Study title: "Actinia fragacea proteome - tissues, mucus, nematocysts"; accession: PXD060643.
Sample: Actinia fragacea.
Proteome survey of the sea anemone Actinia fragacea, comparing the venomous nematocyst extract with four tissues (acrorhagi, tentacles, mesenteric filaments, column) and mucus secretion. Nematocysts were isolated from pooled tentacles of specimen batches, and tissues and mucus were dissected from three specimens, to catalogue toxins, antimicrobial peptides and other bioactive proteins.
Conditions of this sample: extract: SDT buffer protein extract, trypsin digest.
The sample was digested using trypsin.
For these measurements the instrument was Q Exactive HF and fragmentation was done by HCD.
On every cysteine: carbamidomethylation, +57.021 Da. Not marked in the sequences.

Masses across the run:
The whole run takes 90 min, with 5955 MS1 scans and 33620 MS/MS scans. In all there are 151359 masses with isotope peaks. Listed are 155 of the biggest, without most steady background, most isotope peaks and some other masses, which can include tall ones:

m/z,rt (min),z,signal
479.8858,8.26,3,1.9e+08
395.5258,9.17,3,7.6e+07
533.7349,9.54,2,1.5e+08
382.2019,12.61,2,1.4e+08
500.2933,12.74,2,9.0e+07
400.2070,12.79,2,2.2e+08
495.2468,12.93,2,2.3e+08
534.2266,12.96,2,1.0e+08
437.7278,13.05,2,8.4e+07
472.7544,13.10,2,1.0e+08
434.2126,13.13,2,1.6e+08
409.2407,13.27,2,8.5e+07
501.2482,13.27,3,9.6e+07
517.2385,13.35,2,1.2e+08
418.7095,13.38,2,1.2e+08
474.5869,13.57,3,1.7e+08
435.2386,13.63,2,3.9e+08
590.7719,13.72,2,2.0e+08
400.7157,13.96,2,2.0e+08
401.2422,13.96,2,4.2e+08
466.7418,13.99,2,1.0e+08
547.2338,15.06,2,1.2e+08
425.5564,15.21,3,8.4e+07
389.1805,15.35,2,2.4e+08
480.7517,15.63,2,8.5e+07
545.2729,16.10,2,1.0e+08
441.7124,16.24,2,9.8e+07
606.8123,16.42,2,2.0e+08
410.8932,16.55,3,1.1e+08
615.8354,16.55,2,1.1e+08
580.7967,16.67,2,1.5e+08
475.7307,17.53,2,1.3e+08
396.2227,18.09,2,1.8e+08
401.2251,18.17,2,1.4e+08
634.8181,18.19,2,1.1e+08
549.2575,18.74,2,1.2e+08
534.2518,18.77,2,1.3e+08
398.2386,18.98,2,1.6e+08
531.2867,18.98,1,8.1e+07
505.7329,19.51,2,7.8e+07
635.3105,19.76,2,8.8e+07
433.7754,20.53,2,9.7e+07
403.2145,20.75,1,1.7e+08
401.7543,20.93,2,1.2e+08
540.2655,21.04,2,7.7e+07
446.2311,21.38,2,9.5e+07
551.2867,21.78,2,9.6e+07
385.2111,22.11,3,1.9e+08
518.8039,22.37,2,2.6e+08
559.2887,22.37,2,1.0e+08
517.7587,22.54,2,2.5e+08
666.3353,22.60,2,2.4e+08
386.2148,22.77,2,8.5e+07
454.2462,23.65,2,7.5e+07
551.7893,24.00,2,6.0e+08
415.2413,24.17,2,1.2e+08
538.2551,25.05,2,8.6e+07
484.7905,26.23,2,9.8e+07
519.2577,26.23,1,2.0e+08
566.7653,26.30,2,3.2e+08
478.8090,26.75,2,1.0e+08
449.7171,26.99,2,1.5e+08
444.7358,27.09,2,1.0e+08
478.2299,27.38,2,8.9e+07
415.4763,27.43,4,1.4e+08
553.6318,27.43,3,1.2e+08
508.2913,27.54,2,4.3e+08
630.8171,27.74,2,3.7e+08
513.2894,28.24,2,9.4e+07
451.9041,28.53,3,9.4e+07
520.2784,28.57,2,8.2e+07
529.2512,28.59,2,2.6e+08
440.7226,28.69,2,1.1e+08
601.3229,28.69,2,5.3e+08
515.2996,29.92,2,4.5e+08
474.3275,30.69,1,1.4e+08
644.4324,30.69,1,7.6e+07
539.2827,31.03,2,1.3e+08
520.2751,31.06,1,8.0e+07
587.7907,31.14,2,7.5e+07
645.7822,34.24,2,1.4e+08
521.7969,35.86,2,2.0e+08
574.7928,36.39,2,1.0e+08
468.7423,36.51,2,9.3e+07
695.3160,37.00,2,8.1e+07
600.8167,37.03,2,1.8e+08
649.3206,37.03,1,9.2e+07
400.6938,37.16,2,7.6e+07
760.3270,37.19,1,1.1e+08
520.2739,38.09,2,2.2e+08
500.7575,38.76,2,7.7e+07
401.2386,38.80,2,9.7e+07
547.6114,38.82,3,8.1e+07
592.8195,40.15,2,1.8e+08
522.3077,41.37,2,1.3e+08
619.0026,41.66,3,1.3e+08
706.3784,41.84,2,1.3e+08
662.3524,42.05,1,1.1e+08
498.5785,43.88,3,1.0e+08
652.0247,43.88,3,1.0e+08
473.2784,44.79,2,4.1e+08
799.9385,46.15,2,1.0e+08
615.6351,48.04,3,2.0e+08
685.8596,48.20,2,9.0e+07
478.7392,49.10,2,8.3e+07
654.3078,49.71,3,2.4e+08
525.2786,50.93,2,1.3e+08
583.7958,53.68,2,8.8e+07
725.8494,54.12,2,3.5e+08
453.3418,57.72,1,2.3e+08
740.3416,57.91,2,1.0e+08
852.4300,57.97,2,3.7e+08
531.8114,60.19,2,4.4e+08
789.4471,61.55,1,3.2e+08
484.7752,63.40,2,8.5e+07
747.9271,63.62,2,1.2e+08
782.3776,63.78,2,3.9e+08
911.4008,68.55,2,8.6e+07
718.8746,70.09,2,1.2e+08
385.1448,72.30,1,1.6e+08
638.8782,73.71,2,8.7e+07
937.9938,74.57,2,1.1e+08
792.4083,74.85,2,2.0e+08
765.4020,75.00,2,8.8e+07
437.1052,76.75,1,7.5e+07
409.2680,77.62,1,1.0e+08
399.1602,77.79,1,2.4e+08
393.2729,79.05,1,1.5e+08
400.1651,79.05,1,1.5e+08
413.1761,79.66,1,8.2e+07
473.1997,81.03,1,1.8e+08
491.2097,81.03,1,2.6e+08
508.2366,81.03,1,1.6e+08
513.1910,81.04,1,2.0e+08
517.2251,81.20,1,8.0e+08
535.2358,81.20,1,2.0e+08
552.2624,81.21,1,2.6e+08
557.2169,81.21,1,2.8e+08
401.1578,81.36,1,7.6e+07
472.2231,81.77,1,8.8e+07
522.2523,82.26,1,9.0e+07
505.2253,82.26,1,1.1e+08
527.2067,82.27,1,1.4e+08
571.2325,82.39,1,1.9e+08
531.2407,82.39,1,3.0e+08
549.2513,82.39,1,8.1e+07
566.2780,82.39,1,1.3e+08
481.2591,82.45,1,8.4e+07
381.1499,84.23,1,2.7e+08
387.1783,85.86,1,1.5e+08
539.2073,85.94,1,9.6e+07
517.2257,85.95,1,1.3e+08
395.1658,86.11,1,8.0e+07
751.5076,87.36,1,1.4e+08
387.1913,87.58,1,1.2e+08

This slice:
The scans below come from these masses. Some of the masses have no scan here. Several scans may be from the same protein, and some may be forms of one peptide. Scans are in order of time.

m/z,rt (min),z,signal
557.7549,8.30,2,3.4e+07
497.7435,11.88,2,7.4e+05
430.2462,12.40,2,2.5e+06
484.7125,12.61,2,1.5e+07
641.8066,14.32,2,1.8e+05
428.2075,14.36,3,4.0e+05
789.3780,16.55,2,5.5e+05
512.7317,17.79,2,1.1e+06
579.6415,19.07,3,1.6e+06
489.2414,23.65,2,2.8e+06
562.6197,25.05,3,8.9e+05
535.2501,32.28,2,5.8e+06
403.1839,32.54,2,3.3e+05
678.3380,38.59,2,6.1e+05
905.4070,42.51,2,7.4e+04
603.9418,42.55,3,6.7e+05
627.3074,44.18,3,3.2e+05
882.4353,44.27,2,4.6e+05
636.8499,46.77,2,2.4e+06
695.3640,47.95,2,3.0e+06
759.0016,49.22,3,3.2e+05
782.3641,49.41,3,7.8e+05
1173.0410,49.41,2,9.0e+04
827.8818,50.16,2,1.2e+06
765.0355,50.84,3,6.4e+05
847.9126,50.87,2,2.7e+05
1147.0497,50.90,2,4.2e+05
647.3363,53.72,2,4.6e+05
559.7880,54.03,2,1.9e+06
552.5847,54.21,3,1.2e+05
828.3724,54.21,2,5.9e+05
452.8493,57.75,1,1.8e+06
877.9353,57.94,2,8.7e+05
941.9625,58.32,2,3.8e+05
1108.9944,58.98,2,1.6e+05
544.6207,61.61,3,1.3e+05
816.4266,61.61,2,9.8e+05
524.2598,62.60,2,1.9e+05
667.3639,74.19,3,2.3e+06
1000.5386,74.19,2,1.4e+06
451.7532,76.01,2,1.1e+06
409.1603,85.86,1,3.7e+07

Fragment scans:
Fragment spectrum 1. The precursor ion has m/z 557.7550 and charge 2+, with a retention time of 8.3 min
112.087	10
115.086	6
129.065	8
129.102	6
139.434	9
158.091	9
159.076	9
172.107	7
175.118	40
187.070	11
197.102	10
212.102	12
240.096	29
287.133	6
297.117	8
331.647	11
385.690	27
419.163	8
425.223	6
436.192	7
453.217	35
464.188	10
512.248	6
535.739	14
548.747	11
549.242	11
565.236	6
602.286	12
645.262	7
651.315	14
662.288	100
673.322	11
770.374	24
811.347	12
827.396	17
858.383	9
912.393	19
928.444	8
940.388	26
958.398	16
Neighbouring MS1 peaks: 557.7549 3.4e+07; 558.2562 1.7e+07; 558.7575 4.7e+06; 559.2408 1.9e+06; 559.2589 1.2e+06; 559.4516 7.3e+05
Peak annotations: 175.118 (y1); 464.188 (y3); 565.236 (y4); 662.288 (y5); 331.647 (y5 2+); 240.096 (b2); 297.117 (b3); 453.217 (b4); 651.315 (b6); 811.347 (b7); 940.388 (b8); 158.091 (y1-NH3); 287.133 (y2-NH3); 645.262 (y5-NH3); 858.383 (y7-NH3); 436.192 (b4-NH3); 212.102 (a2); 425.223 (a4); 912.393 (a8); 548.747 (p-H2O 2+); 549.242 (p-NH3 2+); 112.087 (imm(R-NH3))
Putative peptide: [Gln->pyro-Glu]-QQGRPTCER
Confidence: very high
Protein: Equistatin (LOC116298417, A0A6P8I4D9, Actinia tenebrosa)

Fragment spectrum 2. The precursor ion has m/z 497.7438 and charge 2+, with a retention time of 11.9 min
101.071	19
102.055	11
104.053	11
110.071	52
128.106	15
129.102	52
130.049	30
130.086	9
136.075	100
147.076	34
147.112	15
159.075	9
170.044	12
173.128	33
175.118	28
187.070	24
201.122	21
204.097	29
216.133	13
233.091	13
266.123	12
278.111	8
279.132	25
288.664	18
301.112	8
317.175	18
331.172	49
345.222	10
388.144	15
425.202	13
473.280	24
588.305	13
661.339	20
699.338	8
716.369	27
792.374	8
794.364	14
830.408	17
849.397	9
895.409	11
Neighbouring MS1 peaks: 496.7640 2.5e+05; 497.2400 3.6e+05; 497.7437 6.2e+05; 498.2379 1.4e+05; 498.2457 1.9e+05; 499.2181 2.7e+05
Peak annotations: 279.132 (y2); 794.364 (y7); 895.409 (y8); 201.122 (b2); 173.128 (a2); 301.112 (int(GDQ)); 388.144 (int(GDQS)); 101.071 (imm(Q)); 136.075 (imm(Y))
Putative peptide: VTGDQSKPY
Confidence: low
Protein: Calcium homeostasis modulator protein 5-like (LOC116301462, A0A6P8II93, Actinia tenebrosa), if the peptide is right

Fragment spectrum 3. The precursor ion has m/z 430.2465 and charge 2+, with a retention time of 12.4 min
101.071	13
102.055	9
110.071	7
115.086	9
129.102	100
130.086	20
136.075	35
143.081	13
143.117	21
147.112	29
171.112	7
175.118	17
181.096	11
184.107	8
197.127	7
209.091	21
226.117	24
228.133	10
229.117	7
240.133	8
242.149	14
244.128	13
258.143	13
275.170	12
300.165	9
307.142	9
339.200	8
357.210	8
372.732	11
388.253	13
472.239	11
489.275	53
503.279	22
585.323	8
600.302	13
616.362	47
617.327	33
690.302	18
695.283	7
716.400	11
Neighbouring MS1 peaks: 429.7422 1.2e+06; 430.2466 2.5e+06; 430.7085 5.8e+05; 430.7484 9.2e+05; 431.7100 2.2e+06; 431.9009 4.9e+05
Peak annotations: 147.112 (y1); 275.170 (y2); 388.253 (y3); 616.362 (y5); 372.732 (y6 2+); 244.128 (b2); 472.239 (b4); 585.323 (b5); 129.102 (y1-H2O); 130.086 (y1-NH3); 258.143 (y2-NH3); 226.117 (b2-H2O); 339.200 (int(KEV-H2O)); 357.210 (int(KEV)); 101.071 (imm(Q)); 102.055 (imm(E))
Putative peptide: DKEVIQK
Confidence: moderate

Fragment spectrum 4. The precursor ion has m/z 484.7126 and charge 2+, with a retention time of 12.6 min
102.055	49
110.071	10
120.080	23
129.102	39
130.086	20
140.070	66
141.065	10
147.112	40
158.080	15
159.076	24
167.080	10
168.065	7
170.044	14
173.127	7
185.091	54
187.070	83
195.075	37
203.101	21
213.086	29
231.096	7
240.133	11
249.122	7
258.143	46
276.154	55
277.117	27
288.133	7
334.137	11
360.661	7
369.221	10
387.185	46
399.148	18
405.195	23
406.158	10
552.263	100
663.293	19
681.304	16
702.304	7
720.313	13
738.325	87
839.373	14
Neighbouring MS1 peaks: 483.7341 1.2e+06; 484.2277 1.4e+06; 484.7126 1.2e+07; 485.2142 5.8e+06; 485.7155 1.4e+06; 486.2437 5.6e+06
Peak annotations: 147.112 (y1); 276.154 (y2); 405.195 (y3); 552.263 (y4); 681.304 (y5); 738.325 (y6); 839.373 (y7); 231.096 (b2); 129.102 (y1-H2O); 130.086 (y1-NH3); 258.143 (y2-H2O); 387.185 (y3-H2O); 663.293 (y5-H2O); 720.313 (y6-H2O); 360.661 (y6-H2O 2+); 213.086 (b2-H2O); 399.148 (b4-H2O); 102.055 (a1); 203.101 (a2); 141.065 (int(TG-H2O)); 159.076 (int(TG)); 187.070 (int(GE)); 249.122 (int(EF-CO)); 277.117 (int(EF)); 334.137 (int(GEF)); 406.158 (int(EFE)); 120.080 (imm(F))
Putative peptide: ETGEFEEK
Confidence: very high
Protein: Equistatin (LOC116298417, A0A6P8I4D9, Actinia tenebrosa)

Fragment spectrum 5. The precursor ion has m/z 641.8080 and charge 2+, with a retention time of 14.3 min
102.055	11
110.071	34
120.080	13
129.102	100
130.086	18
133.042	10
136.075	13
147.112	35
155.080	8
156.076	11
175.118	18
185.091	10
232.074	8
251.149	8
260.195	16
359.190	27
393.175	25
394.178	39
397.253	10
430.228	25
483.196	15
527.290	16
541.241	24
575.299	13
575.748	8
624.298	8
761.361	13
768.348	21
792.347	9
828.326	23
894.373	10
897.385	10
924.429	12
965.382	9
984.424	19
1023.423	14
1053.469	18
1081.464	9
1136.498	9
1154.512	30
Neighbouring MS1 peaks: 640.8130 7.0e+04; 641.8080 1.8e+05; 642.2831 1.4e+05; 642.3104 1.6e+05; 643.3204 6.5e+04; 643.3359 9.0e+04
Peak annotations: 147.112 (y1); 260.195 (y2); 575.299 (y5); 761.361 (y7); 924.429 (y8); 1053.469 (y9); 1154.512 (y10); 359.190 (b3); 894.373 (b8); 1023.423 (b9); 1136.498 (b10); 129.102 (y1-H2O); 130.086 (y1-NH3); 102.055 (imm(E)); 136.075 (imm(Y))
Putative peptide: KTEYGEADEIK
Confidence: very high
Protein: methylmalonyl-CoA mutase (LOC116299207, A0A6P8I564, Actinia tenebrosa)

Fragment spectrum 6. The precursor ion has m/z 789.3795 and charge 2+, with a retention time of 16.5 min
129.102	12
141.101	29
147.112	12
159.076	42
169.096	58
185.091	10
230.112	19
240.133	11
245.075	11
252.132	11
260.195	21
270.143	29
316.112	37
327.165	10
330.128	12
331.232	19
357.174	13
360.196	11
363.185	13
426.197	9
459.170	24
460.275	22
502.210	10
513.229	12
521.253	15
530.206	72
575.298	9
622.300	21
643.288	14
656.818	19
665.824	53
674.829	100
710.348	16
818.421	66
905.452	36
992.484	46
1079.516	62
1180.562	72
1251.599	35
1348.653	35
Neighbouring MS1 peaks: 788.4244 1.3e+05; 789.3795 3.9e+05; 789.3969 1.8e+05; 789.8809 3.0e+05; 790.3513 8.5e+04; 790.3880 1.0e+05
Peak annotations: 147.112 (y1); 363.185 (y3); 521.253 (y5); 622.300 (y6); 818.421 (y8); 905.452 (y9); 992.484 (y10); 1079.516 (y11); 1180.562 (y12); 1251.599 (y13); 1348.653 (y14); 674.829 (y14 2+); 710.348 (y15 2+); 159.076 (b2); 230.112 (b3); 327.165 (b4); 129.102 (y1-H2O); 665.824 (y14-H2O 2+); 141.101 (int(AP-CO)); 169.096 (int(AP)); 185.091 (int(SP)); 240.133 (int(AAP)); 252.132 (int(PAT-H2O)); 270.143 (int(PAT)); 357.174 (int(PATS))
Putative peptide: SAAPATSSSPVTSASEK
Confidence: very high
Protein: Elongation factor 1-delta-like isoform X1 (LOC116290423, A0A6P8HL25, Actinia tenebrosa)

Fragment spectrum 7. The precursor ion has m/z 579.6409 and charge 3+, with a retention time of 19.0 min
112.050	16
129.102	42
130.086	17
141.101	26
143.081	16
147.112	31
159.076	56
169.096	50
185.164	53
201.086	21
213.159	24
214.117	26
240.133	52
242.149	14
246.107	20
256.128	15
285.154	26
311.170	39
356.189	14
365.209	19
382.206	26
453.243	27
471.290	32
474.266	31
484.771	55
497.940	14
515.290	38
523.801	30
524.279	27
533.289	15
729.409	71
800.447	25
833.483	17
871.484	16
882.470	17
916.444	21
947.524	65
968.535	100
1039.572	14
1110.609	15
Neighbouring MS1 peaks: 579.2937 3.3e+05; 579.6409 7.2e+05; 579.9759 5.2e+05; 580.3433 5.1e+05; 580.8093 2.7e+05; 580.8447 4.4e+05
Peak annotations: 147.112 (y1); 533.289 (y4); 729.409 (y6); 365.209 (y6 2+); 800.447 (y7); 871.484 (y8); 968.535 (y9); 484.771 (y9 2+); 1039.572 (y10); 129.102 (y1-H2O); 130.086 (y1-NH3); 916.444 (b11-H2O); 214.117 (int(AAA)); 240.133 (int(APA)); 311.170 (int(APAA))
Putative peptide: TDAPAAAPAPAAPVKEEK at M+3
Confidence: high
Protein: Elongation factor 1-delta-like isoform X1 (LOC116290423, A0A6P8HL25, Actinia tenebrosa)

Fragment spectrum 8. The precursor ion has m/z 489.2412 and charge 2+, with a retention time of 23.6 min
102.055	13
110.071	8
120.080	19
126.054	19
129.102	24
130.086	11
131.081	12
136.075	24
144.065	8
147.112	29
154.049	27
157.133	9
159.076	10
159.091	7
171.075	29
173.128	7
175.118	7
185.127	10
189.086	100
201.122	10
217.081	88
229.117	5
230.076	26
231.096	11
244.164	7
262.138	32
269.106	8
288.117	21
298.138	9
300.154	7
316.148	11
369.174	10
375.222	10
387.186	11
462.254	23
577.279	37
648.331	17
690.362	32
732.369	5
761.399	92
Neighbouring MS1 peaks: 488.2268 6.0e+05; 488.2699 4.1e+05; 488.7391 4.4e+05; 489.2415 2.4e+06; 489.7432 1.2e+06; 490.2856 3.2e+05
Peak annotations: 147.112 (y1); 262.138 (y2); 375.222 (y3); 462.254 (y4); 577.279 (y5); 690.362 (y6); 761.399 (y7); 217.081 (b2); 288.117 (b3); 129.102 (y1-H2O); 130.086 (y1-NH3); 189.086 (a2); 157.133 (int(AL-CO)); 173.128 (int(SL-CO)); 185.127 (int(AL)); 201.122 (int(SL)); 229.117 (int(LD)); 298.138 (int(LDS-H2O)); 300.154 (int(ALD)); 316.148 (int(LDS)); 387.186 (int(ALDS)); 102.055 (imm(E))
Putative peptide: SEALDSLDK
Confidence: very high
Protein: Calcium homeostasis modulator protein 5-like (LOC116301462, A0A6P8II93, Actinia tenebrosa)

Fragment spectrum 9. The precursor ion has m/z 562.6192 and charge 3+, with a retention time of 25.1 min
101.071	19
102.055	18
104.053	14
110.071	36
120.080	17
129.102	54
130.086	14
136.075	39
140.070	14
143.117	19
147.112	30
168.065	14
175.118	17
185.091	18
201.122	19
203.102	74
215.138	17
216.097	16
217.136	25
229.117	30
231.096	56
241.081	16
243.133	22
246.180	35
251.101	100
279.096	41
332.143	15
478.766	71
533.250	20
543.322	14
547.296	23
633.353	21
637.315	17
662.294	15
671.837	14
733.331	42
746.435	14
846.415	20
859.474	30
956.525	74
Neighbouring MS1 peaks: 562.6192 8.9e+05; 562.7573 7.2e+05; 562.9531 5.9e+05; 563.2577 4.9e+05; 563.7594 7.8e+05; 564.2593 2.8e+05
Peak annotations: 175.118 (y1); 547.296 (y4); 859.474 (y7); 956.525 (y8); 478.766 (y8 2+); 671.837 (y11 2+); 231.096 (b2); 203.102 (a2); 101.071 (imm(Q)); 102.055 (imm(E)); 120.080 (imm(F))
Putative peptide: TEIEEQPPSKPFQR
Confidence: high
Protein: cAMP-dependent protein kinase type I-alpha regulatory subunit-like (LOC116297258, A0A6P8I9I1, Actinia tenebrosa)

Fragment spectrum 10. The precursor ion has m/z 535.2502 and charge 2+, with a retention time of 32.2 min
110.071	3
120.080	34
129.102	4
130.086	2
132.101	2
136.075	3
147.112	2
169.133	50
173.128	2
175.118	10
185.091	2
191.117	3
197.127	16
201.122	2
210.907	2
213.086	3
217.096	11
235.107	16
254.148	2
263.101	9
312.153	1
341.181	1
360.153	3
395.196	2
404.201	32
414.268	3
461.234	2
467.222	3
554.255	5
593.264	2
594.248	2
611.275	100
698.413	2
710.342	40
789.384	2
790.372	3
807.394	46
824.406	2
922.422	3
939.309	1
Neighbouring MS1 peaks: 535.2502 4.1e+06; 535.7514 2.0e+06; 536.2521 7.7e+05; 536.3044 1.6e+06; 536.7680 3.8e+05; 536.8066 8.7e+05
Peak annotations: 175.118 (y1); 467.222 (y3); 554.255 (y4); 611.275 (y5); 710.342 (y6); 807.394 (y7); 404.201 (y7 2+); 922.422 (y8); 263.101 (b2); 360.153 (b3); 593.264 (y5-H2O); 594.248 (y5-NH3); 789.384 (y7-H2O); 790.372 (y7-NH3); 395.196 (y7-H2O 2+); 235.107 (a2); 169.133 (int(PV-CO)); 185.091 (int(DP-CO)); 197.127 (int(PV)); 213.086 (int(DP)); 254.148 (int(PVG)); 312.153 (int(DPV)); 341.181 (int(PVGS)); 120.080 (imm(F)); 136.075 (imm(Y))
Putative peptide: FDPVGSYER
Confidence: very high
Protein: Proteasome subunit beta (LOC116289169, A0A6P8H9Q8, Actinia tenebrosa)

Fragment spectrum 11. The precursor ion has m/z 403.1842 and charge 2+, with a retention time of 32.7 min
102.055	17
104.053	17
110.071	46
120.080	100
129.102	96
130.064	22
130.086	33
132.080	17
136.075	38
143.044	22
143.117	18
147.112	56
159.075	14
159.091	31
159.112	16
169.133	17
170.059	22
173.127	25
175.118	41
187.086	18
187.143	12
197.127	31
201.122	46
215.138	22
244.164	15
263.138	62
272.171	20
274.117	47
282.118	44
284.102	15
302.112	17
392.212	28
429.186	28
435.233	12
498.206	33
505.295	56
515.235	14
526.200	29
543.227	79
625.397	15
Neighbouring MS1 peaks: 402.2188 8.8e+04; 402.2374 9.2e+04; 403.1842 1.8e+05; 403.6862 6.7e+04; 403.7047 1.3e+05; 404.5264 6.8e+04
Peak annotations: no ion series assigned
Putative peptide: not identified

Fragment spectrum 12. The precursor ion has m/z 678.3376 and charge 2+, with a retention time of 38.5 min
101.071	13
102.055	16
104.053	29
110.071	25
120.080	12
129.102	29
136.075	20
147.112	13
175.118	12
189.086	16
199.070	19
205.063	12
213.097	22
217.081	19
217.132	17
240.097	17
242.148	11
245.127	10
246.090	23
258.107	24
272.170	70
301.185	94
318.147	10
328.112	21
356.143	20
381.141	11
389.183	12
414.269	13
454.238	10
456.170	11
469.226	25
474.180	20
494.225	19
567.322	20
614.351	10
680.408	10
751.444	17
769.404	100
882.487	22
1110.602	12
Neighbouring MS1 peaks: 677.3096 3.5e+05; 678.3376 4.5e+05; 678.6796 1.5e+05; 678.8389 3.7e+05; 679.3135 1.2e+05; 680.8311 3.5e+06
Peak annotations: 147.112 (y1); 301.185 (y3); 414.269 (y4); 769.404 (y7); 882.487 (y8); 217.081 (b2); 474.180 (b4); 129.102 (y1-H2O); 199.070 (b2-H2O); 328.112 (b3-H2O); 456.170 (b4-H2O); 189.086 (a2); 356.143 (int(PEE)); 469.226 (int(IPEE)); 101.071 (imm(Q)); 102.055 (imm(E))
Putative peptide: DTEQIPEELPGK
Confidence: very high
Protein: methylmalonyl-CoA mutase (LOC116299207, A0A6P8I564, Actinia tenebrosa)

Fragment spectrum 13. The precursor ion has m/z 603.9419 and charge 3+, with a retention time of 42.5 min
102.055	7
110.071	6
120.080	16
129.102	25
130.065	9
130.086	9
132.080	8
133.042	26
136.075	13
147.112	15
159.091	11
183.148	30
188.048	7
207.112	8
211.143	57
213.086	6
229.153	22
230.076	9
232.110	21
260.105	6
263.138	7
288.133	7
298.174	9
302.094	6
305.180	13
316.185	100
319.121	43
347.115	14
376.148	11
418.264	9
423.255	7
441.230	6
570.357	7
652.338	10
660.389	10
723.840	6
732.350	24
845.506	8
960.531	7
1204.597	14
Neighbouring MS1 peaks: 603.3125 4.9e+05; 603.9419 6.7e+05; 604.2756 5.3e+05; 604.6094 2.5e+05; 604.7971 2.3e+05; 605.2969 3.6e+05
Peak annotations: 147.112 (y1); 305.180 (y3); 418.264 (y4); 660.389 (y6); 845.506 (y8); 423.255 (y8 2+); 960.531 (y9); 1204.597 (y11); 652.338 (y12 2+); 732.350 (y13 2+); 347.115 (b2); 129.102 (y1-H2O); 130.086 (y1-NH3); 723.840 (y13-NH3 2+); 133.042 (a1); 319.121 (a2); 102.055 (imm(E)); 159.091 (imm(W))
Putative peptide: CWCVDEDGKEILGTK
Confidence: very high
Protein: Equistatin (LOC116298417, A0A6P8I4D9, Actinia tenebrosa)

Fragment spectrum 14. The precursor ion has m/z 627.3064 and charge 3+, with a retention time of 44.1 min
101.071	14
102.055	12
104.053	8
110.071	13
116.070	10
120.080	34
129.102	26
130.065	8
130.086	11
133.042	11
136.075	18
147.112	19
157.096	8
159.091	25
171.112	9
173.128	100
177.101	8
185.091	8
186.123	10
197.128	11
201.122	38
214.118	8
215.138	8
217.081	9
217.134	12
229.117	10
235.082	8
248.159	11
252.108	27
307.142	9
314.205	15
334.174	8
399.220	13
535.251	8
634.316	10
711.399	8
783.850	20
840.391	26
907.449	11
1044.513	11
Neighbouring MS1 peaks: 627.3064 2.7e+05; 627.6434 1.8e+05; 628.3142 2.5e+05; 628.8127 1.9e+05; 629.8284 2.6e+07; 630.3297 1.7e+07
Peak annotations: 147.112 (y1); 248.159 (y2); 907.449 (y8); 1044.513 (y9); 783.850 (y14 2+); 840.391 (y15 2+); 201.122 (b2); 314.205 (b3); 129.102 (y1-H2O); 130.086 (y1-NH3); 116.070 (y2-NH3 2+); 173.128 (a2); 171.112 (int(LG)); 197.128 (int(LT-H2O)); 215.138 (int(LT)); 110.071 (imm(H)); 120.080 (imm(F)); 133.042 (imm(C(cam)))
Putative peptide: TVLGCTGFHGDCLTLTK
Confidence: high
Protein: Proteasome subunit beta (LOC116289169, A0A6P8H9Q8, Actinia tenebrosa)

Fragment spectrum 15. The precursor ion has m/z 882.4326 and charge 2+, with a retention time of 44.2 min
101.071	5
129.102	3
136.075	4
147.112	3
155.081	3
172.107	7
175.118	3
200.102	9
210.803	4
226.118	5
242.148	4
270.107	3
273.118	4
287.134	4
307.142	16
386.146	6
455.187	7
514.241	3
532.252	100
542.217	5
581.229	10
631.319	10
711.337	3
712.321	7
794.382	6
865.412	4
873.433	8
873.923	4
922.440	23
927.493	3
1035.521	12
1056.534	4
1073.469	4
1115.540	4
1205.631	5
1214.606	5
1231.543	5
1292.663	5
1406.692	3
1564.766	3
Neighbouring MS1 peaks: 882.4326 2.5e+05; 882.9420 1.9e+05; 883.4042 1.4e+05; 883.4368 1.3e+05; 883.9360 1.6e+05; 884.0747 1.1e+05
Peak annotations: 147.112 (y1); 307.142 (y2); 532.252 (y4); 631.319 (y5); 794.382 (y6); 865.412 (y7); 922.440 (y8); 1035.521 (y9); 1205.631 (y11); 1292.663 (y12); 1406.692 (y13); 1564.766 (y15); 200.102 (b2); 287.134 (b3); 129.102 (y1-H2O); 514.241 (y4-H2O); 270.107 (b3-NH3); 455.187 (b5-NH3); 542.217 (b6-NH3); 711.337 (b8-H2O); 712.321 (b8-NH3); 1115.540 (b12-H2O); 1214.606 (b13-H2O); 101.071 (a1); 172.107 (a2); 873.433 (p-H2O 2+); 873.923 (p-NH3 2+); 226.118 (int(PQ)); 242.148 (int(IGA)); 273.118 (int(SAN)); 386.146 (int(PQC)); 136.075 (imm(Y))
Putative peptide: QASANSGLIGAYVPQCK
Confidence: high
Protein: Equistatin (LOC116298417, A0A6P8I4D9, Actinia tenebrosa)

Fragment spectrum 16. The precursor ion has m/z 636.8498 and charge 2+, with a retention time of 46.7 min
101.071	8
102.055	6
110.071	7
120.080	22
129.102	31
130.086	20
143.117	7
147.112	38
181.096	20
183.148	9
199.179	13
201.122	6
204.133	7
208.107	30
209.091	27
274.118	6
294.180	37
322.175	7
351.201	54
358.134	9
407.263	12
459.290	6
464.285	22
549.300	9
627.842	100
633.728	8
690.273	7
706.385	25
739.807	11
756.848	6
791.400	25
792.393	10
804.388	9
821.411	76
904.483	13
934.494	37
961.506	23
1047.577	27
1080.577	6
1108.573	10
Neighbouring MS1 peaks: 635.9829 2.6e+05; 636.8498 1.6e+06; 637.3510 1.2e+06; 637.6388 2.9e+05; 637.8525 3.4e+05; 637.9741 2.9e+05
Peak annotations: 147.112 (y1); 294.180 (y2); 351.201 (y3); 464.285 (y4); 706.385 (y6); 821.411 (y7); 934.494 (y8); 1047.577 (y9); 129.102 (y1-H2O); 130.086 (y1-NH3); 804.388 (y7-NH3); 208.107 (b2-H2O); 209.091 (b2-NH3); 322.175 (b3-NH3); 549.300 (b5-H2O); 791.400 (b7-H2O); 904.483 (b8-H2O); 961.506 (b9-H2O); 1108.573 (b10-H2O); 101.071 (a1); 627.842 (p-H2O 2+); 358.134 (int(DNQ)); 120.080 (imm(F))
Putative peptide: QPLLDNQIGFK
Confidence: very high
Protein: Proteasome subunit beta (LOC116289169, A0A6P8H9Q8, Actinia tenebrosa)

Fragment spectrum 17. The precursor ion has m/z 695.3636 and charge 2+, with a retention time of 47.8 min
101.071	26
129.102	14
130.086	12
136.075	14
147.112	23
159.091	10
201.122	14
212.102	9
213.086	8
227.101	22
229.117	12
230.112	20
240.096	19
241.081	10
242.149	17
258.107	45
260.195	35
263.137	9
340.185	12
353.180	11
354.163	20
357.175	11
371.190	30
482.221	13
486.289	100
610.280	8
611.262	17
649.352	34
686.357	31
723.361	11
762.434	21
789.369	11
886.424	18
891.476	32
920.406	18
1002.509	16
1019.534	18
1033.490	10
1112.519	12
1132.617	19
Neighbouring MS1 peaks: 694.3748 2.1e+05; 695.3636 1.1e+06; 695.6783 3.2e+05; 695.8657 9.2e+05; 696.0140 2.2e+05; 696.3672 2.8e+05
Peak annotations: 147.112 (y1); 260.195 (y2); 486.289 (y4); 649.352 (y5); 762.434 (y6); 891.476 (y7); 1019.534 (y8); 1132.617 (y9); 258.107 (b2); 371.190 (b3); 129.102 (y1-H2O); 130.086 (y1-NH3); 1002.509 (y8-NH3); 240.096 (b2-H2O); 241.081 (b2-NH3); 353.180 (b3-H2O); 354.163 (b3-NH3); 482.221 (b4-NH3); 610.280 (b5-H2O); 611.262 (b5-NH3); 723.361 (b6-H2O); 886.424 (b7-H2O); 1112.519 (b9-H2O); 101.071 (a1); 230.112 (a2); 686.357 (p-H2O 2+); 227.101 (int(PE)); 242.149 (int(LQ)); 340.185 (int(PEI)); 136.075 (imm(Y))
Putative peptide: QELQELYPEIK
Confidence: very high
Protein: Histone-binding protein N1/N2-like isoform X1 (LOC116293519, A0A6P8HW04, Actinia tenebrosa)

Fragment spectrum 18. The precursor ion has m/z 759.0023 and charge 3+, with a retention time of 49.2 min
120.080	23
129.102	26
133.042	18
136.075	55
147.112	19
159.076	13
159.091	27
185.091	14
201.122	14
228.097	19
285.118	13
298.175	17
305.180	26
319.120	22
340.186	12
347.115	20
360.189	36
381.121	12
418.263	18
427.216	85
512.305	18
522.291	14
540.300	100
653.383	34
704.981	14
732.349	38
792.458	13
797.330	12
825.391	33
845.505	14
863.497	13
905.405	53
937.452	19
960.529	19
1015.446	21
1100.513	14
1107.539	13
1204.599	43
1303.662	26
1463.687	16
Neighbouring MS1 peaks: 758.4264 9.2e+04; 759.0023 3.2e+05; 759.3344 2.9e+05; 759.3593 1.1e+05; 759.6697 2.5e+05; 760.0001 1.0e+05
Relative to scan 13, the neutral mass is about 465.18 Da heavier. Shared peaks include scan 13's y1, y3, y4, y8, y9, y11 and y13 2+.
Peak annotations: 147.112 (y1); 305.180 (y3); 418.263 (y4); 845.505 (y8); 960.529 (y9); 1204.599 (y11); 1303.662 (y12); 1463.687 (y13); 732.349 (y13 2+); 825.391 (y14 2+); 905.405 (y15 2+); 1015.446 (y17 2+); 129.102 (y1-H2O); 201.122 (y4-NH3 2+); 228.097 (b3-H2O); 285.118 (b4-H2O); 159.076 (int(TG)); 319.120 (int(CW-CO)); 347.115 (int(CW)); 381.121 (int(GYC)); 133.042 (imm(C(cam))); 136.075 (imm(Y)); 159.091 (imm(W))
Putative peptide: GSTGYCWCVDEDGKEILGTK
Confidence: very high
Protein: Equistatin (LOC116298417, A0A6P8I4D9, Actinia tenebrosa)

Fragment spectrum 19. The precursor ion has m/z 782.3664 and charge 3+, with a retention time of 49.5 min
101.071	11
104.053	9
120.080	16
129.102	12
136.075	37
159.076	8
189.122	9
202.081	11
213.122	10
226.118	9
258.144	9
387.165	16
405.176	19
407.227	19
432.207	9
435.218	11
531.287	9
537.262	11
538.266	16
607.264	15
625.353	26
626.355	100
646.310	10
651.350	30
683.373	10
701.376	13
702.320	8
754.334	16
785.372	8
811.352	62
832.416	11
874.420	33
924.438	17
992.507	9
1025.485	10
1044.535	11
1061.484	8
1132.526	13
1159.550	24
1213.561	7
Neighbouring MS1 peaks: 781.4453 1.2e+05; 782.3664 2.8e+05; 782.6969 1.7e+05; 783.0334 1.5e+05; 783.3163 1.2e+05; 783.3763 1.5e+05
Peak annotations: 435.218 (y4); 607.264 (y6); 754.334 (y7); 811.352 (y8); 924.438 (y9); 1025.485 (y10); 1213.561 (y12); 701.376 (b7); 832.416 (b8); 1061.484 (b11); 1132.526 (b12); 129.102 (y1-H2O); 683.373 (b7-H2O); 702.320 (b15-H2O 2+); 104.053 (imm(M)); 120.080 (imm(F))
Putative peptide: KADVSSLMGN[Deamidated]GASTTIGFGDSSNK
Confidence: high
Protein: Histone-binding protein N1/N2-like isoform X1 (LOC116293519, A0A6P8HW04, Actinia tenebrosa)

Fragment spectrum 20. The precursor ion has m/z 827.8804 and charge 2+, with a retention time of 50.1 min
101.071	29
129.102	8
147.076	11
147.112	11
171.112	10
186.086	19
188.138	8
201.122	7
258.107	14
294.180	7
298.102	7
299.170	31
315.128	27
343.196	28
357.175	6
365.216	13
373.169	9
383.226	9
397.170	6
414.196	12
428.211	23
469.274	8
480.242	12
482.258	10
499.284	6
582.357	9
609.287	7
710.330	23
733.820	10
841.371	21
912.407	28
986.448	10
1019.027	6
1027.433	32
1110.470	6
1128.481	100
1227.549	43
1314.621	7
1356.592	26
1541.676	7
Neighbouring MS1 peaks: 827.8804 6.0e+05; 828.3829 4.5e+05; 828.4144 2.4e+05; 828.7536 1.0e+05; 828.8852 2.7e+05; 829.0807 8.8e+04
Peak annotations: 147.112 (y1); 294.180 (y2); 365.216 (y3); 480.242 (y4); 609.287 (y5); 710.330 (y6); 841.371 (y7); 912.407 (y8); 1027.433 (y9); 1128.481 (y10); 1227.549 (y11); 1356.592 (y12); 1541.676 (y14); 171.112 (b2); 299.170 (b3); 428.211 (b4); 129.102 (y1-H2O); 1110.470 (y10-H2O); 733.820 (y13-H2O 2+); 186.086 (int(GQ)); 201.122 (int(VT)); 258.107 (int(QE)); 315.128 (int(GQE)); 357.175 (int(QEV)); 414.196 (int(GQEV)); 101.071 (imm(Q))
Putative peptide: IGQEVTDAMTEDAFK
Confidence: very high
Protein: Histone-binding protein N1/N2-like isoform X1 (LOC116293519, A0A6P8HW04, Actinia tenebrosa)

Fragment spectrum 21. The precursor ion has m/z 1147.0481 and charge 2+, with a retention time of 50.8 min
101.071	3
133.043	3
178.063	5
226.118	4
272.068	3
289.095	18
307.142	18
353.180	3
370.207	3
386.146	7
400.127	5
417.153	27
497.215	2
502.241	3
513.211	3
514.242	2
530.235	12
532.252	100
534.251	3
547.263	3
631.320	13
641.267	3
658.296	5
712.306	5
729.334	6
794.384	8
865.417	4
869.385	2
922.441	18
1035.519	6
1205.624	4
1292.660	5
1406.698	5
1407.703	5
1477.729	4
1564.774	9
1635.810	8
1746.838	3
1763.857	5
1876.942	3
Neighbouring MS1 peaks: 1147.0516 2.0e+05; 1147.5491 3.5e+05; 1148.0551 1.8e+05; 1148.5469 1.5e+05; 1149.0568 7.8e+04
Against scan 15, this peptide measures about 529.23 Da heavier. The peaks in common include scan 15's y6, y7, y8, y9, y11, y12, y13 and y15. Shifted by that mass: scan 15's b2 to 729.334 (b6 here).
Peak annotations: 307.142 (y2); 532.252 (y4); 631.320 (y5); 794.384 (y6); 865.417 (y7); 922.441 (y8); 1035.519 (y9); 1205.624 (y11); 1292.660 (y12); 1406.698 (y13); 1477.729 (y14); 1564.774 (y15); 1635.810 (y16); 1763.857 (y17); 1876.942 (y18); 289.095 (b2); 417.153 (b3); 530.235 (b4); 658.296 (b5); 729.334 (b6); 514.242 (y4-H2O); 1746.838 (y17-NH3); 272.068 (b2-NH3); 400.127 (b3-NH3); 513.211 (b4-NH3); 641.267 (b5-NH3); 712.306 (b6-NH3); 869.385 (b8-H2O); 133.043 (a1); 502.241 (a4); 226.118 (int(PQ)); 370.207 (int(QQL)); 386.146 (int(PQC)); 101.071 (imm(Q)); 1407.703 (y13 isotope)
Putative peptide: CQQLQASANSGLIGAYVPQCK
Confidence: very high
Protein: Equistatin (LOC116298417, A0A6P8I4D9, Actinia tenebrosa)

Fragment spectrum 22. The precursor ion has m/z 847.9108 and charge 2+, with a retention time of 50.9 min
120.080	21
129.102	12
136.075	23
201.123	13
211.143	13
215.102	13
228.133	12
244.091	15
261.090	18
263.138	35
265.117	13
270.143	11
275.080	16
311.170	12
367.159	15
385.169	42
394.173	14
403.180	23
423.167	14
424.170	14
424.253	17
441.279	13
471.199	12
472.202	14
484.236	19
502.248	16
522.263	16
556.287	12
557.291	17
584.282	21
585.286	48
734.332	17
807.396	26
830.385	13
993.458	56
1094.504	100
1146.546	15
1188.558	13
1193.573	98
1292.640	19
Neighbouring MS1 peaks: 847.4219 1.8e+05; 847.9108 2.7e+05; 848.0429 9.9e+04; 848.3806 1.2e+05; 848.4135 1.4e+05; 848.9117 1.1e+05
Peak annotations: 522.263 (y4); 807.396 (y7); 993.458 (y9); 1094.504 (y10); 1193.573 (y11); 1292.640 (y12); 215.102 (b2); 403.180 (b4); 502.248 (b5); 385.169 (b4-H2O); 484.236 (b5-H2O); 201.123 (int(TV)); 244.091 (int(GEG)); 120.080 (imm(F))
Putative peptide: VDSTVVTGEGIDEFAR
Confidence: high
Protein: Phosphoserine phosphatase (LOC116296211, A0A6P8HXD5, Actinia tenebrosa)

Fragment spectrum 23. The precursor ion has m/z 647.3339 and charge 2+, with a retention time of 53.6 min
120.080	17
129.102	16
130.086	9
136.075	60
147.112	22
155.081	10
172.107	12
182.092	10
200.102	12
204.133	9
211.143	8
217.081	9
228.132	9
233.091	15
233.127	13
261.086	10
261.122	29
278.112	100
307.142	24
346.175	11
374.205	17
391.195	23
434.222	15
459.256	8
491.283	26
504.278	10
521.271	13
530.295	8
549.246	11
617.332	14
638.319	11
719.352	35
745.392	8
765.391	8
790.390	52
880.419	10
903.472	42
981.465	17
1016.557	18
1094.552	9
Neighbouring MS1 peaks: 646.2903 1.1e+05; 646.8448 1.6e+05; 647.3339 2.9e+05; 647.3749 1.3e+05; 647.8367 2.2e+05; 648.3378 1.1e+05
Peak annotations: 147.112 (y1); 204.133 (y2); 434.222 (y4); 549.246 (y5); 719.352 (y7); 790.390 (y8); 903.472 (y9); 1016.557 (y10); 278.112 (b2); 391.195 (b3); 504.278 (b4); 129.102 (y1-H2O); 130.086 (y1-NH3); 261.086 (b2-NH3); 217.081 (int(DT)); 228.132 (int(NI)); 136.075 (imm(Y))
Putative peptide: YNILAGLDTEGK
Confidence: very high
Protein: Proteasome subunit beta (LOC116289169, A0A6P8H9Q8, Actinia tenebrosa)

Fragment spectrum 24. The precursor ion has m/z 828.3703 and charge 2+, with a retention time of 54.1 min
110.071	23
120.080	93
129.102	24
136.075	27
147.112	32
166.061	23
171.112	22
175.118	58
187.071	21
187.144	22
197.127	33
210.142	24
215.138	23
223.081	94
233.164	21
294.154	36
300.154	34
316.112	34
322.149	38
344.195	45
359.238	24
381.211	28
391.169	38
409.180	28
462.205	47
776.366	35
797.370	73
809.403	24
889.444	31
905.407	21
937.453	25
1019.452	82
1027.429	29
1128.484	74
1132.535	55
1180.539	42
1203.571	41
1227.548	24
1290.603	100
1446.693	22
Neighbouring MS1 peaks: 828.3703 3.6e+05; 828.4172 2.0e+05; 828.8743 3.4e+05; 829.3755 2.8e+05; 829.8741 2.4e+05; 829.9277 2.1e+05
Compared with scan 20, this peptide measures about 0.98 Da heavier. The peaks in common include that scan's b2, y1, y9, y10 and y11. Shifted by that mass: that scan's b3 to 300.154.
Peak annotations: 147.112 (y1); 1027.429 (y9); 1128.484 (y10); 1227.548 (y11); 171.112 (b2); 300.154 (b3); 129.102 (y1-H2O); 797.370 (b8-H2O); 316.112 (int(GQ[Deamidated]E)); 120.080 (imm(F))
Putative peptide: IGQ[Deamidated]EVTDAMTEDAFK
Confidence: high
Protein: Histone-binding protein N1/N2-like isoform X1 (LOC116293519, A0A6P8HW04, Actinia tenebrosa)

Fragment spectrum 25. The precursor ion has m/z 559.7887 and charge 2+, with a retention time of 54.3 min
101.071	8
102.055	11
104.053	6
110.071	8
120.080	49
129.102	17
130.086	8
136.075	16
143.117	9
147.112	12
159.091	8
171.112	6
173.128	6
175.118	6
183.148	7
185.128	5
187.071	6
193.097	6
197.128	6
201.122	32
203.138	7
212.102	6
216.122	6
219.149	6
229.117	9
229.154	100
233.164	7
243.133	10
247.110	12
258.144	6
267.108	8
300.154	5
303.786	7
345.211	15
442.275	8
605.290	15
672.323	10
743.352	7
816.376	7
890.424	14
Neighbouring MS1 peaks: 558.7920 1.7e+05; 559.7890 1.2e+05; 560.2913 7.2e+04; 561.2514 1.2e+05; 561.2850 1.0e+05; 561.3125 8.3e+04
Peak annotations: 229.154 (y2); 672.323 (b6); 743.352 (b7); 890.424 (b8); 258.144 (a3); 102.055 (imm(E)); 120.080 (imm(F))
Putative peptide: DGIKEEAFPL
Confidence: low
Protein: Proteasome subunit beta (LOC116289169, A0A6P8H9Q8, Actinia tenebrosa), if the peptide is right

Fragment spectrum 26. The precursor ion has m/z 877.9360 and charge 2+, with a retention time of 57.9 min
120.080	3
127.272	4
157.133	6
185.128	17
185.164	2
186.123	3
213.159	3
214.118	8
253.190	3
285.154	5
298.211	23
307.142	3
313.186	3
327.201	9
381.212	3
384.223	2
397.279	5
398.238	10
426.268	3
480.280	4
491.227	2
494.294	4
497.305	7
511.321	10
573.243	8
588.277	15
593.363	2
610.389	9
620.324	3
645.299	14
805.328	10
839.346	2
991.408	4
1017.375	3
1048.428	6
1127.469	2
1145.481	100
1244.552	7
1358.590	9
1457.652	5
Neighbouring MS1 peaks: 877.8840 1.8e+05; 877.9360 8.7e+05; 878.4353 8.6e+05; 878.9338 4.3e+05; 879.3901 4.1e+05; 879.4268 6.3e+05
Peak annotations: 307.142 (y2); 491.227 (y4); 588.277 (y5); 645.299 (y6); 805.328 (y7); 991.408 (y8); 1048.428 (y9); 1145.481 (y10); 573.243 (y10 2+); 1244.552 (y11); 1358.590 (y12); 1457.652 (y13); 185.128 (b2); 298.211 (b3); 397.279 (b4); 511.321 (b5); 610.389 (b6); 1127.469 (y10-H2O); 494.294 (b5-NH3); 593.363 (b6-NH3); 157.133 (a2); 185.164 (int(IV-CO)); 186.123 (int(VN-CO)); 213.159 (int(IV)); 214.118 (int(VN)); 313.186 (int(VNV)); 327.201 (int(IVN)); 426.268 (int(IVNV))
Putative peptide: AIIVNVPGWCGPPSCK
Confidence: very high
Protein: Equistatin (LOC116298417, A0A6P8I4D9, Actinia tenebrosa)

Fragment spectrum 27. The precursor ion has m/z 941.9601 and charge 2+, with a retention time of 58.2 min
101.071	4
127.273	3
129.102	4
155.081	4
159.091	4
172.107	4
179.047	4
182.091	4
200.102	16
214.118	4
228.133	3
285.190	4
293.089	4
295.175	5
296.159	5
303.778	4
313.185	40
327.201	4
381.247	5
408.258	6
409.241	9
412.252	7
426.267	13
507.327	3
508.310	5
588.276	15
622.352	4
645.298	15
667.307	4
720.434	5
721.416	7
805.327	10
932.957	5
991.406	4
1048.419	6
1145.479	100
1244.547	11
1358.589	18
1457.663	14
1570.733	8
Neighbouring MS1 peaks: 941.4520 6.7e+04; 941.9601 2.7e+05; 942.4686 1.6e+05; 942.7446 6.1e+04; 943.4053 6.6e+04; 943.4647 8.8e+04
Compared with scan 26, this peptide measures about 128.05 Da heavier. Recurring here: that scan's y6, y7, y8, y9, y10, y11, y12 and y13. Moved by the same mass: that scan's b2 to 313.185 (b3 here), b3 to 426.267 (b4 here).
Peak annotations: 588.276 (y5); 645.298 (y6); 805.327 (y7); 991.406 (y8); 1048.419 (y9); 1145.479 (y10); 1244.547 (y11); 1358.589 (y12); 1457.663 (y13); 1570.733 (y14); 200.102 (b2); 313.185 (b3); 426.267 (b4); 129.102 (y1-H2O); 182.091 (b2-H2O); 295.175 (b3-H2O); 296.159 (b3-NH3); 408.258 (b4-H2O); 409.241 (b4-NH3); 507.327 (b5-H2O); 508.310 (b5-NH3); 622.352 (b6-NH3); 720.434 (b7-H2O); 721.416 (b7-NH3); 101.071 (a1); 172.107 (a2); 285.190 (a3); 932.957 (p-H2O 2+); 155.081 (int(PG)); 214.118 (int(VN)); 327.201 (int(IVN)); 159.091 (imm(W))
Putative peptide: QAIIVNVPGWCGPPSCK
Confidence: very high
Protein: Equistatin (LOC116298417, A0A6P8I4D9, Actinia tenebrosa)

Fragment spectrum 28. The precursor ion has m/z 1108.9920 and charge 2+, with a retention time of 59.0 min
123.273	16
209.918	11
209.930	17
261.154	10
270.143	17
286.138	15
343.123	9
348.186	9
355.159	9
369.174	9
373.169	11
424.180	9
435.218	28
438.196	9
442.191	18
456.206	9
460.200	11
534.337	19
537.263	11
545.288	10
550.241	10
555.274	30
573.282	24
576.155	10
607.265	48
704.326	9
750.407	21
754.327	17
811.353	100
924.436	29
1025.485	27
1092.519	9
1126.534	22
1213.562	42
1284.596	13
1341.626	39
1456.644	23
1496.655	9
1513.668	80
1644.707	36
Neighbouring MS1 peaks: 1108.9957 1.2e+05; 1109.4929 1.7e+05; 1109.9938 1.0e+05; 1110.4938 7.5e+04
Compared with scan 19, the neutral mass is about 128.11 Da lighter. Shared peaks include scan 19's y4, y6, y7, y8, y9, y10 and y12. Moved by the same mass: scan 19's b7 to 573.282 (b6 here).
Peak annotations: 261.154 (y2); 348.186 (y3); 435.218 (y4); 550.241 (y5); 607.265 (y6); 754.327 (y7); 811.353 (y8); 924.436 (y9); 1025.485 (y10); 1126.534 (y11); 1213.562 (y12); 1284.596 (y13); 1341.626 (y14); 1456.644 (y15); 1513.668 (y16); 1644.707 (y17); 286.138 (b3); 373.169 (b4); 460.200 (b5); 573.282 (b6); 704.326 (b7); 355.159 (b4-H2O); 442.191 (b5-H2O); 555.274 (b6-H2O); 545.288 (a6)
Putative peptide: ADVSSLMGN[Deamidated]GASTTIGFGDSSNK
Confidence: high
Protein: Histone-binding protein N1/N2-like isoform X1 (LOC116293519, A0A6P8HW04, Actinia tenebrosa)

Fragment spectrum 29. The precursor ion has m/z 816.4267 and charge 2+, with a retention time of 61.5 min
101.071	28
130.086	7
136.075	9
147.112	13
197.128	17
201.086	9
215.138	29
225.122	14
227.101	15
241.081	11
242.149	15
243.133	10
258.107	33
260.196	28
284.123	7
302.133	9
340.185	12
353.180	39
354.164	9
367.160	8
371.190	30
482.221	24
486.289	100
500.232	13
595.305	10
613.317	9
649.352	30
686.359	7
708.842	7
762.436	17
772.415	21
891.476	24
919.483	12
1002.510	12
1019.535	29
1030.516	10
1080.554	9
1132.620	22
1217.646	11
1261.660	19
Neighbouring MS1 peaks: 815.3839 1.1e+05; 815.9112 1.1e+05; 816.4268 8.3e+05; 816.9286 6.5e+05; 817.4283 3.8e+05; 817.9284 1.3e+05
Relative to scan 17, this peptide measures about 242.13 Da heavier. Shared peaks include that scan's y1, y2, y4, y5, y6, y7, y8 and y9. Moved by the same mass: scan 17's b2 to 500.232 (b4 here), b3 to 613.317 (b5 here).
Peak annotations: 147.112 (y1); 260.196 (y2); 486.289 (y4); 649.352 (y5); 762.436 (y6); 891.476 (y7); 1019.535 (y8); 1132.620 (y9); 1261.660 (y10); 243.133 (b2); 371.190 (b3); 500.232 (b4); 613.317 (b5); 130.086 (y1-NH3); 1002.510 (y8-NH3); 686.359 (y11-H2O 2+); 225.122 (b2-H2O); 353.180 (b3-H2O); 354.164 (b3-NH3); 482.221 (b4-H2O); 595.305 (b5-H2O); 215.138 (a2); 227.101 (int(PE)); 242.149 (int(LQ)); 258.107 (int(QE)); 340.185 (int(PEI)); 101.071 (imm(Q)); 136.075 (imm(Y))
Putative peptide: ELQELQELYPEIK
Confidence: very high
Protein: Histone-binding protein N1/N2-like isoform X1 (LOC116293519, A0A6P8HW04, Actinia tenebrosa)

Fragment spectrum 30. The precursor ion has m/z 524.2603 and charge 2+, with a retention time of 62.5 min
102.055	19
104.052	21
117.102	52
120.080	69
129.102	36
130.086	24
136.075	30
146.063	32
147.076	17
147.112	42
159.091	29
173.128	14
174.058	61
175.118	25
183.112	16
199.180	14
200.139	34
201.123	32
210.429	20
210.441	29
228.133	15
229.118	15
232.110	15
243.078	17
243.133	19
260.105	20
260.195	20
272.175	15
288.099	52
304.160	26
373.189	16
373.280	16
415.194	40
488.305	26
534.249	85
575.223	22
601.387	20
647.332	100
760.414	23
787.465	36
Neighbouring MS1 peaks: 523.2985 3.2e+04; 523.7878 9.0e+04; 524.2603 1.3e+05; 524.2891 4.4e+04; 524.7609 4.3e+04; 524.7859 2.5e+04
Peak annotations: 175.118 (y1); 304.160 (y2); 534.249 (y4); 647.332 (y5); 760.414 (y6); 174.058 (b1); 288.099 (b2); 415.194 (y3-H2O); 146.063 (a1); 260.105 (a2); 373.189 (a3); 200.139 (int(NI-CO)); 228.133 (int(NI)); 102.055 (imm(E)); 104.052 (imm(M))
Putative peptide: [Acetyl]-MNILTEER
Confidence: very high
Protein: Phosphoserine phosphatase (LOC116296211, A0A6P8HXD5, Actinia tenebrosa)

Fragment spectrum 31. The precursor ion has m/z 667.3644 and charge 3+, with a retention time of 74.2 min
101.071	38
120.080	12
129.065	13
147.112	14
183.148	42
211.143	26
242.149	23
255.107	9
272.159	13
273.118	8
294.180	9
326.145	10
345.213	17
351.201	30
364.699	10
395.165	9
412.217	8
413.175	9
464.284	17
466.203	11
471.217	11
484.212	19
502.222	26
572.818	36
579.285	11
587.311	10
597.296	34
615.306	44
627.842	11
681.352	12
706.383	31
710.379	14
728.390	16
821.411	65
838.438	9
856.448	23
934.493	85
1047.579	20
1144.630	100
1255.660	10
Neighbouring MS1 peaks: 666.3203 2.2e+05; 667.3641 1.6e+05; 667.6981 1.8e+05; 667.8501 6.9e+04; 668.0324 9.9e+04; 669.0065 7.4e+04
Against scan 16, this peptide measures about 727.39 Da heavier. Recurring here: scan 16's y1, y2, y3, y4, y6, y7, y8 and y9.
Peak annotations: 147.112 (y1); 294.180 (y2); 351.201 (y3); 464.284 (y4); 706.383 (y6); 821.411 (y7); 934.493 (y8); 1047.579 (y9); 1144.630 (y10); 572.818 (y10 2+); 129.065 (b2); 273.118 (b4); 502.222 (b7); 615.306 (b8); 728.390 (b9); 856.448 (b10); 1255.660 (y11-NH3); 627.842 (y11-H2O 2+); 255.107 (b4-H2O); 326.145 (b5-H2O); 413.175 (b6-H2O); 484.212 (b7-H2O); 597.296 (b8-H2O); 710.379 (b9-H2O); 838.438 (b10-H2O); 101.071 (a2); 587.311 (a8); 183.148 (int(PL-CO)); 211.143 (int(PL)); 242.149 (int(LQ)); 272.159 (int(SAL)); 471.217 (int(LDNQ)); 681.352 (int(PLLDNQ)); 120.080 (imm(F))
Putative peptide: AGGSASALLQPLLDNQIGFK
Confidence: very high
Protein: Proteasome subunit beta (LOC116289169, A0A6P8H9Q8, Actinia tenebrosa)

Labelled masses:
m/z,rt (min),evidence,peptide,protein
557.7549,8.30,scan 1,[Gln->pyro-Glu]-QQGRPTCER,Equistatin (A0A6P8I4D9)
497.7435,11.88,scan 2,VTGDQSKPY (uncertain),"Calcium homeostasis modulator protein 5-like (A0A6P8II93), if the peptide is right"
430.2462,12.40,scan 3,DKEVIQK (uncertain),-
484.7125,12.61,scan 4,ETGEFEEK,Equistatin (A0A6P8I4D9)
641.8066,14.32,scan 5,KTEYGEADEIK,methylmalonyl-CoA mutase (A0A6P8I564)
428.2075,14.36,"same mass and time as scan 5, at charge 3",KTEYGEADEIK,methylmalonyl-CoA mutase (A0A6P8I564)
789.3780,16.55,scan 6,SAAPATSSSPVTSASEK,Elongation factor 1-delta-like isoform X1 (A0A6P8HL25)
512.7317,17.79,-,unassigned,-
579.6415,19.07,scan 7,TDAPAAAPAPAAPVKEEK at M+3,Elongation factor 1-delta-like isoform X1 (A0A6P8HL25)
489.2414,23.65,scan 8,SEALDSLDK,Calcium homeostasis modulator protein 5-like (A0A6P8II93)
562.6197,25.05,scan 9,TEIEEQPPSKPFQR,cAMP-dependent protein kinase type I-alpha regulatory subunit-like (A0A6P8I9I1)
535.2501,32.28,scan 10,FDPVGSYER,Proteasome subunit beta (A0A6P8H9Q8)
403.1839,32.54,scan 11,unassigned,-
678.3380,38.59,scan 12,DTEQIPEELPGK,methylmalonyl-CoA mutase (A0A6P8I564)
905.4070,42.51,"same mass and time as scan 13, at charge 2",CWCVDEDGKEILGTK,Equistatin (A0A6P8I4D9)
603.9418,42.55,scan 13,CWCVDEDGKEILGTK,Equistatin (A0A6P8I4D9)
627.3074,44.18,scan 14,TVLGCTGFHGDCLTLTK,Proteasome subunit beta (A0A6P8H9Q8)
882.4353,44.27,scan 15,QASANSGLIGAYVPQCK,Equistatin (A0A6P8I4D9)
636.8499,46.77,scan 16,QPLLDNQIGFK,Proteasome subunit beta (A0A6P8H9Q8)
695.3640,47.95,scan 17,QELQELYPEIK,Histone-binding protein N1/N2-like isoform X1 (A0A6P8HW04)
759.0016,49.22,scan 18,GSTGYCWCVDEDGKEILGTK,Equistatin (A0A6P8I4D9)
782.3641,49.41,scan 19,KADVSSLMGN[Deamidated]GASTTIGFGDSSNK,Histone-binding protein N1/N2-like isoform X1 (A0A6P8HW04)
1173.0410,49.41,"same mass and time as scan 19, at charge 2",KADVSSLMGN[Deamidated]GASTTIGFGDSSNK,Histone-binding protein N1/N2-like isoform X1 (A0A6P8HW04)
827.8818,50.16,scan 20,IGQEVTDAMTEDAFK,Histone-binding protein N1/N2-like isoform X1 (A0A6P8HW04)
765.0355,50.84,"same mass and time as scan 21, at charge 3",CQQLQASANSGLIGAYVPQCK,Equistatin (A0A6P8I4D9)
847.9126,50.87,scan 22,VDSTVVTGEGIDEFAR,Phosphoserine phosphatase (A0A6P8HXD5)
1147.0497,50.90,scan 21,CQQLQASANSGLIGAYVPQCK,Equistatin (A0A6P8I4D9)
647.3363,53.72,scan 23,YNILAGLDTEGK,Proteasome subunit beta (A0A6P8H9Q8)
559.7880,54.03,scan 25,DGIKEEAFPL (uncertain),"Proteasome subunit beta (A0A6P8H9Q8), if the peptide is right"
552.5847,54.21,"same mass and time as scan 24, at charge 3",IGQ[Deamidated]EVTDAMTEDAFK,Histone-binding protein N1/N2-like isoform X1 (A0A6P8HW04)
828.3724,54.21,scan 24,IGQ[Deamidated]EVTDAMTEDAFK,Histone-binding protein N1/N2-like isoform X1 (A0A6P8HW04)
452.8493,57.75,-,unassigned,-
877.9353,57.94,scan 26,AIIVNVPGWCGPPSCK,Equistatin (A0A6P8I4D9)
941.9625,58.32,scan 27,QAIIVNVPGWCGPPSCK,Equistatin (A0A6P8I4D9)
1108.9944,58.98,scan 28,ADVSSLMGN[Deamidated]GASTTIGFGDSSNK,Histone-binding protein N1/N2-like isoform X1 (A0A6P8HW04)
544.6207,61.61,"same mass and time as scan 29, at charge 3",ELQELQELYPEIK,Histone-binding protein N1/N2-like isoform X1 (A0A6P8HW04)
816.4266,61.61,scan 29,ELQELQELYPEIK,Histone-binding protein N1/N2-like isoform X1 (A0A6P8HW04)
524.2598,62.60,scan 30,[Acetyl]-MNILTEER,Phosphoserine phosphatase (A0A6P8HXD5)
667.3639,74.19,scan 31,AGGSASALLQPLLDNQIGFK,Proteasome subunit beta (A0A6P8H9Q8)
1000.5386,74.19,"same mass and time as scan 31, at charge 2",AGGSASALLQPLLDNQIGFK,Proteasome subunit beta (A0A6P8H9Q8)
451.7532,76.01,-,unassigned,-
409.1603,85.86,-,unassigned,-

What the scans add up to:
- Scans 1, 4, 13, 15, 18, 21, 26 and 27: 8 peptides of Equistatin (LOC116298417, A0A6P8I4D9, Actinia tenebrosa). These scans cover residues 21-49, 53-72, 93-109 and 141-149 of its 215 residues.
- Scans 5 and 12: 2 peptides of methylmalonyl-CoA mutase (LOC116299207, A0A6P8I564, Actinia tenebrosa). These scans cover residues 72-83 and 583-593 of its 746 residues.
- Scans 6 and 7: 2 peptides of Elongation factor 1-delta-like isoform X1 (LOC116290423, A0A6P8HL25, Actinia tenebrosa). These scans cover residues 73-89 and 127-144 of its 279 residues.
- Scans 10, 14, 16, 23 and 31: 5 peptides of Proteasome subunit beta (LOC116289169, A0A6P8H9Q8, Actinia tenebrosa). These scans cover residues 66-82, 123-134, 140-148 and 153-172 of its 228 residues. Scan 25 may belong here too.
- Scans 17, 19, 20, 24, 28 and 29: 5 peptides of Histone-binding protein N1/N2-like isoform X1 (LOC116293519, A0A6P8HW04, Actinia tenebrosa). These scans cover residues 143-157, 424-436 and 452-475 of its 550 residues.
- Scans 22 and 30: 2 peptides of Phosphoserine phosphatase (LOC116296211, A0A6P8HXD5, Actinia tenebrosa). These scans cover residues 1-8 and 23-38 of its 228 residues.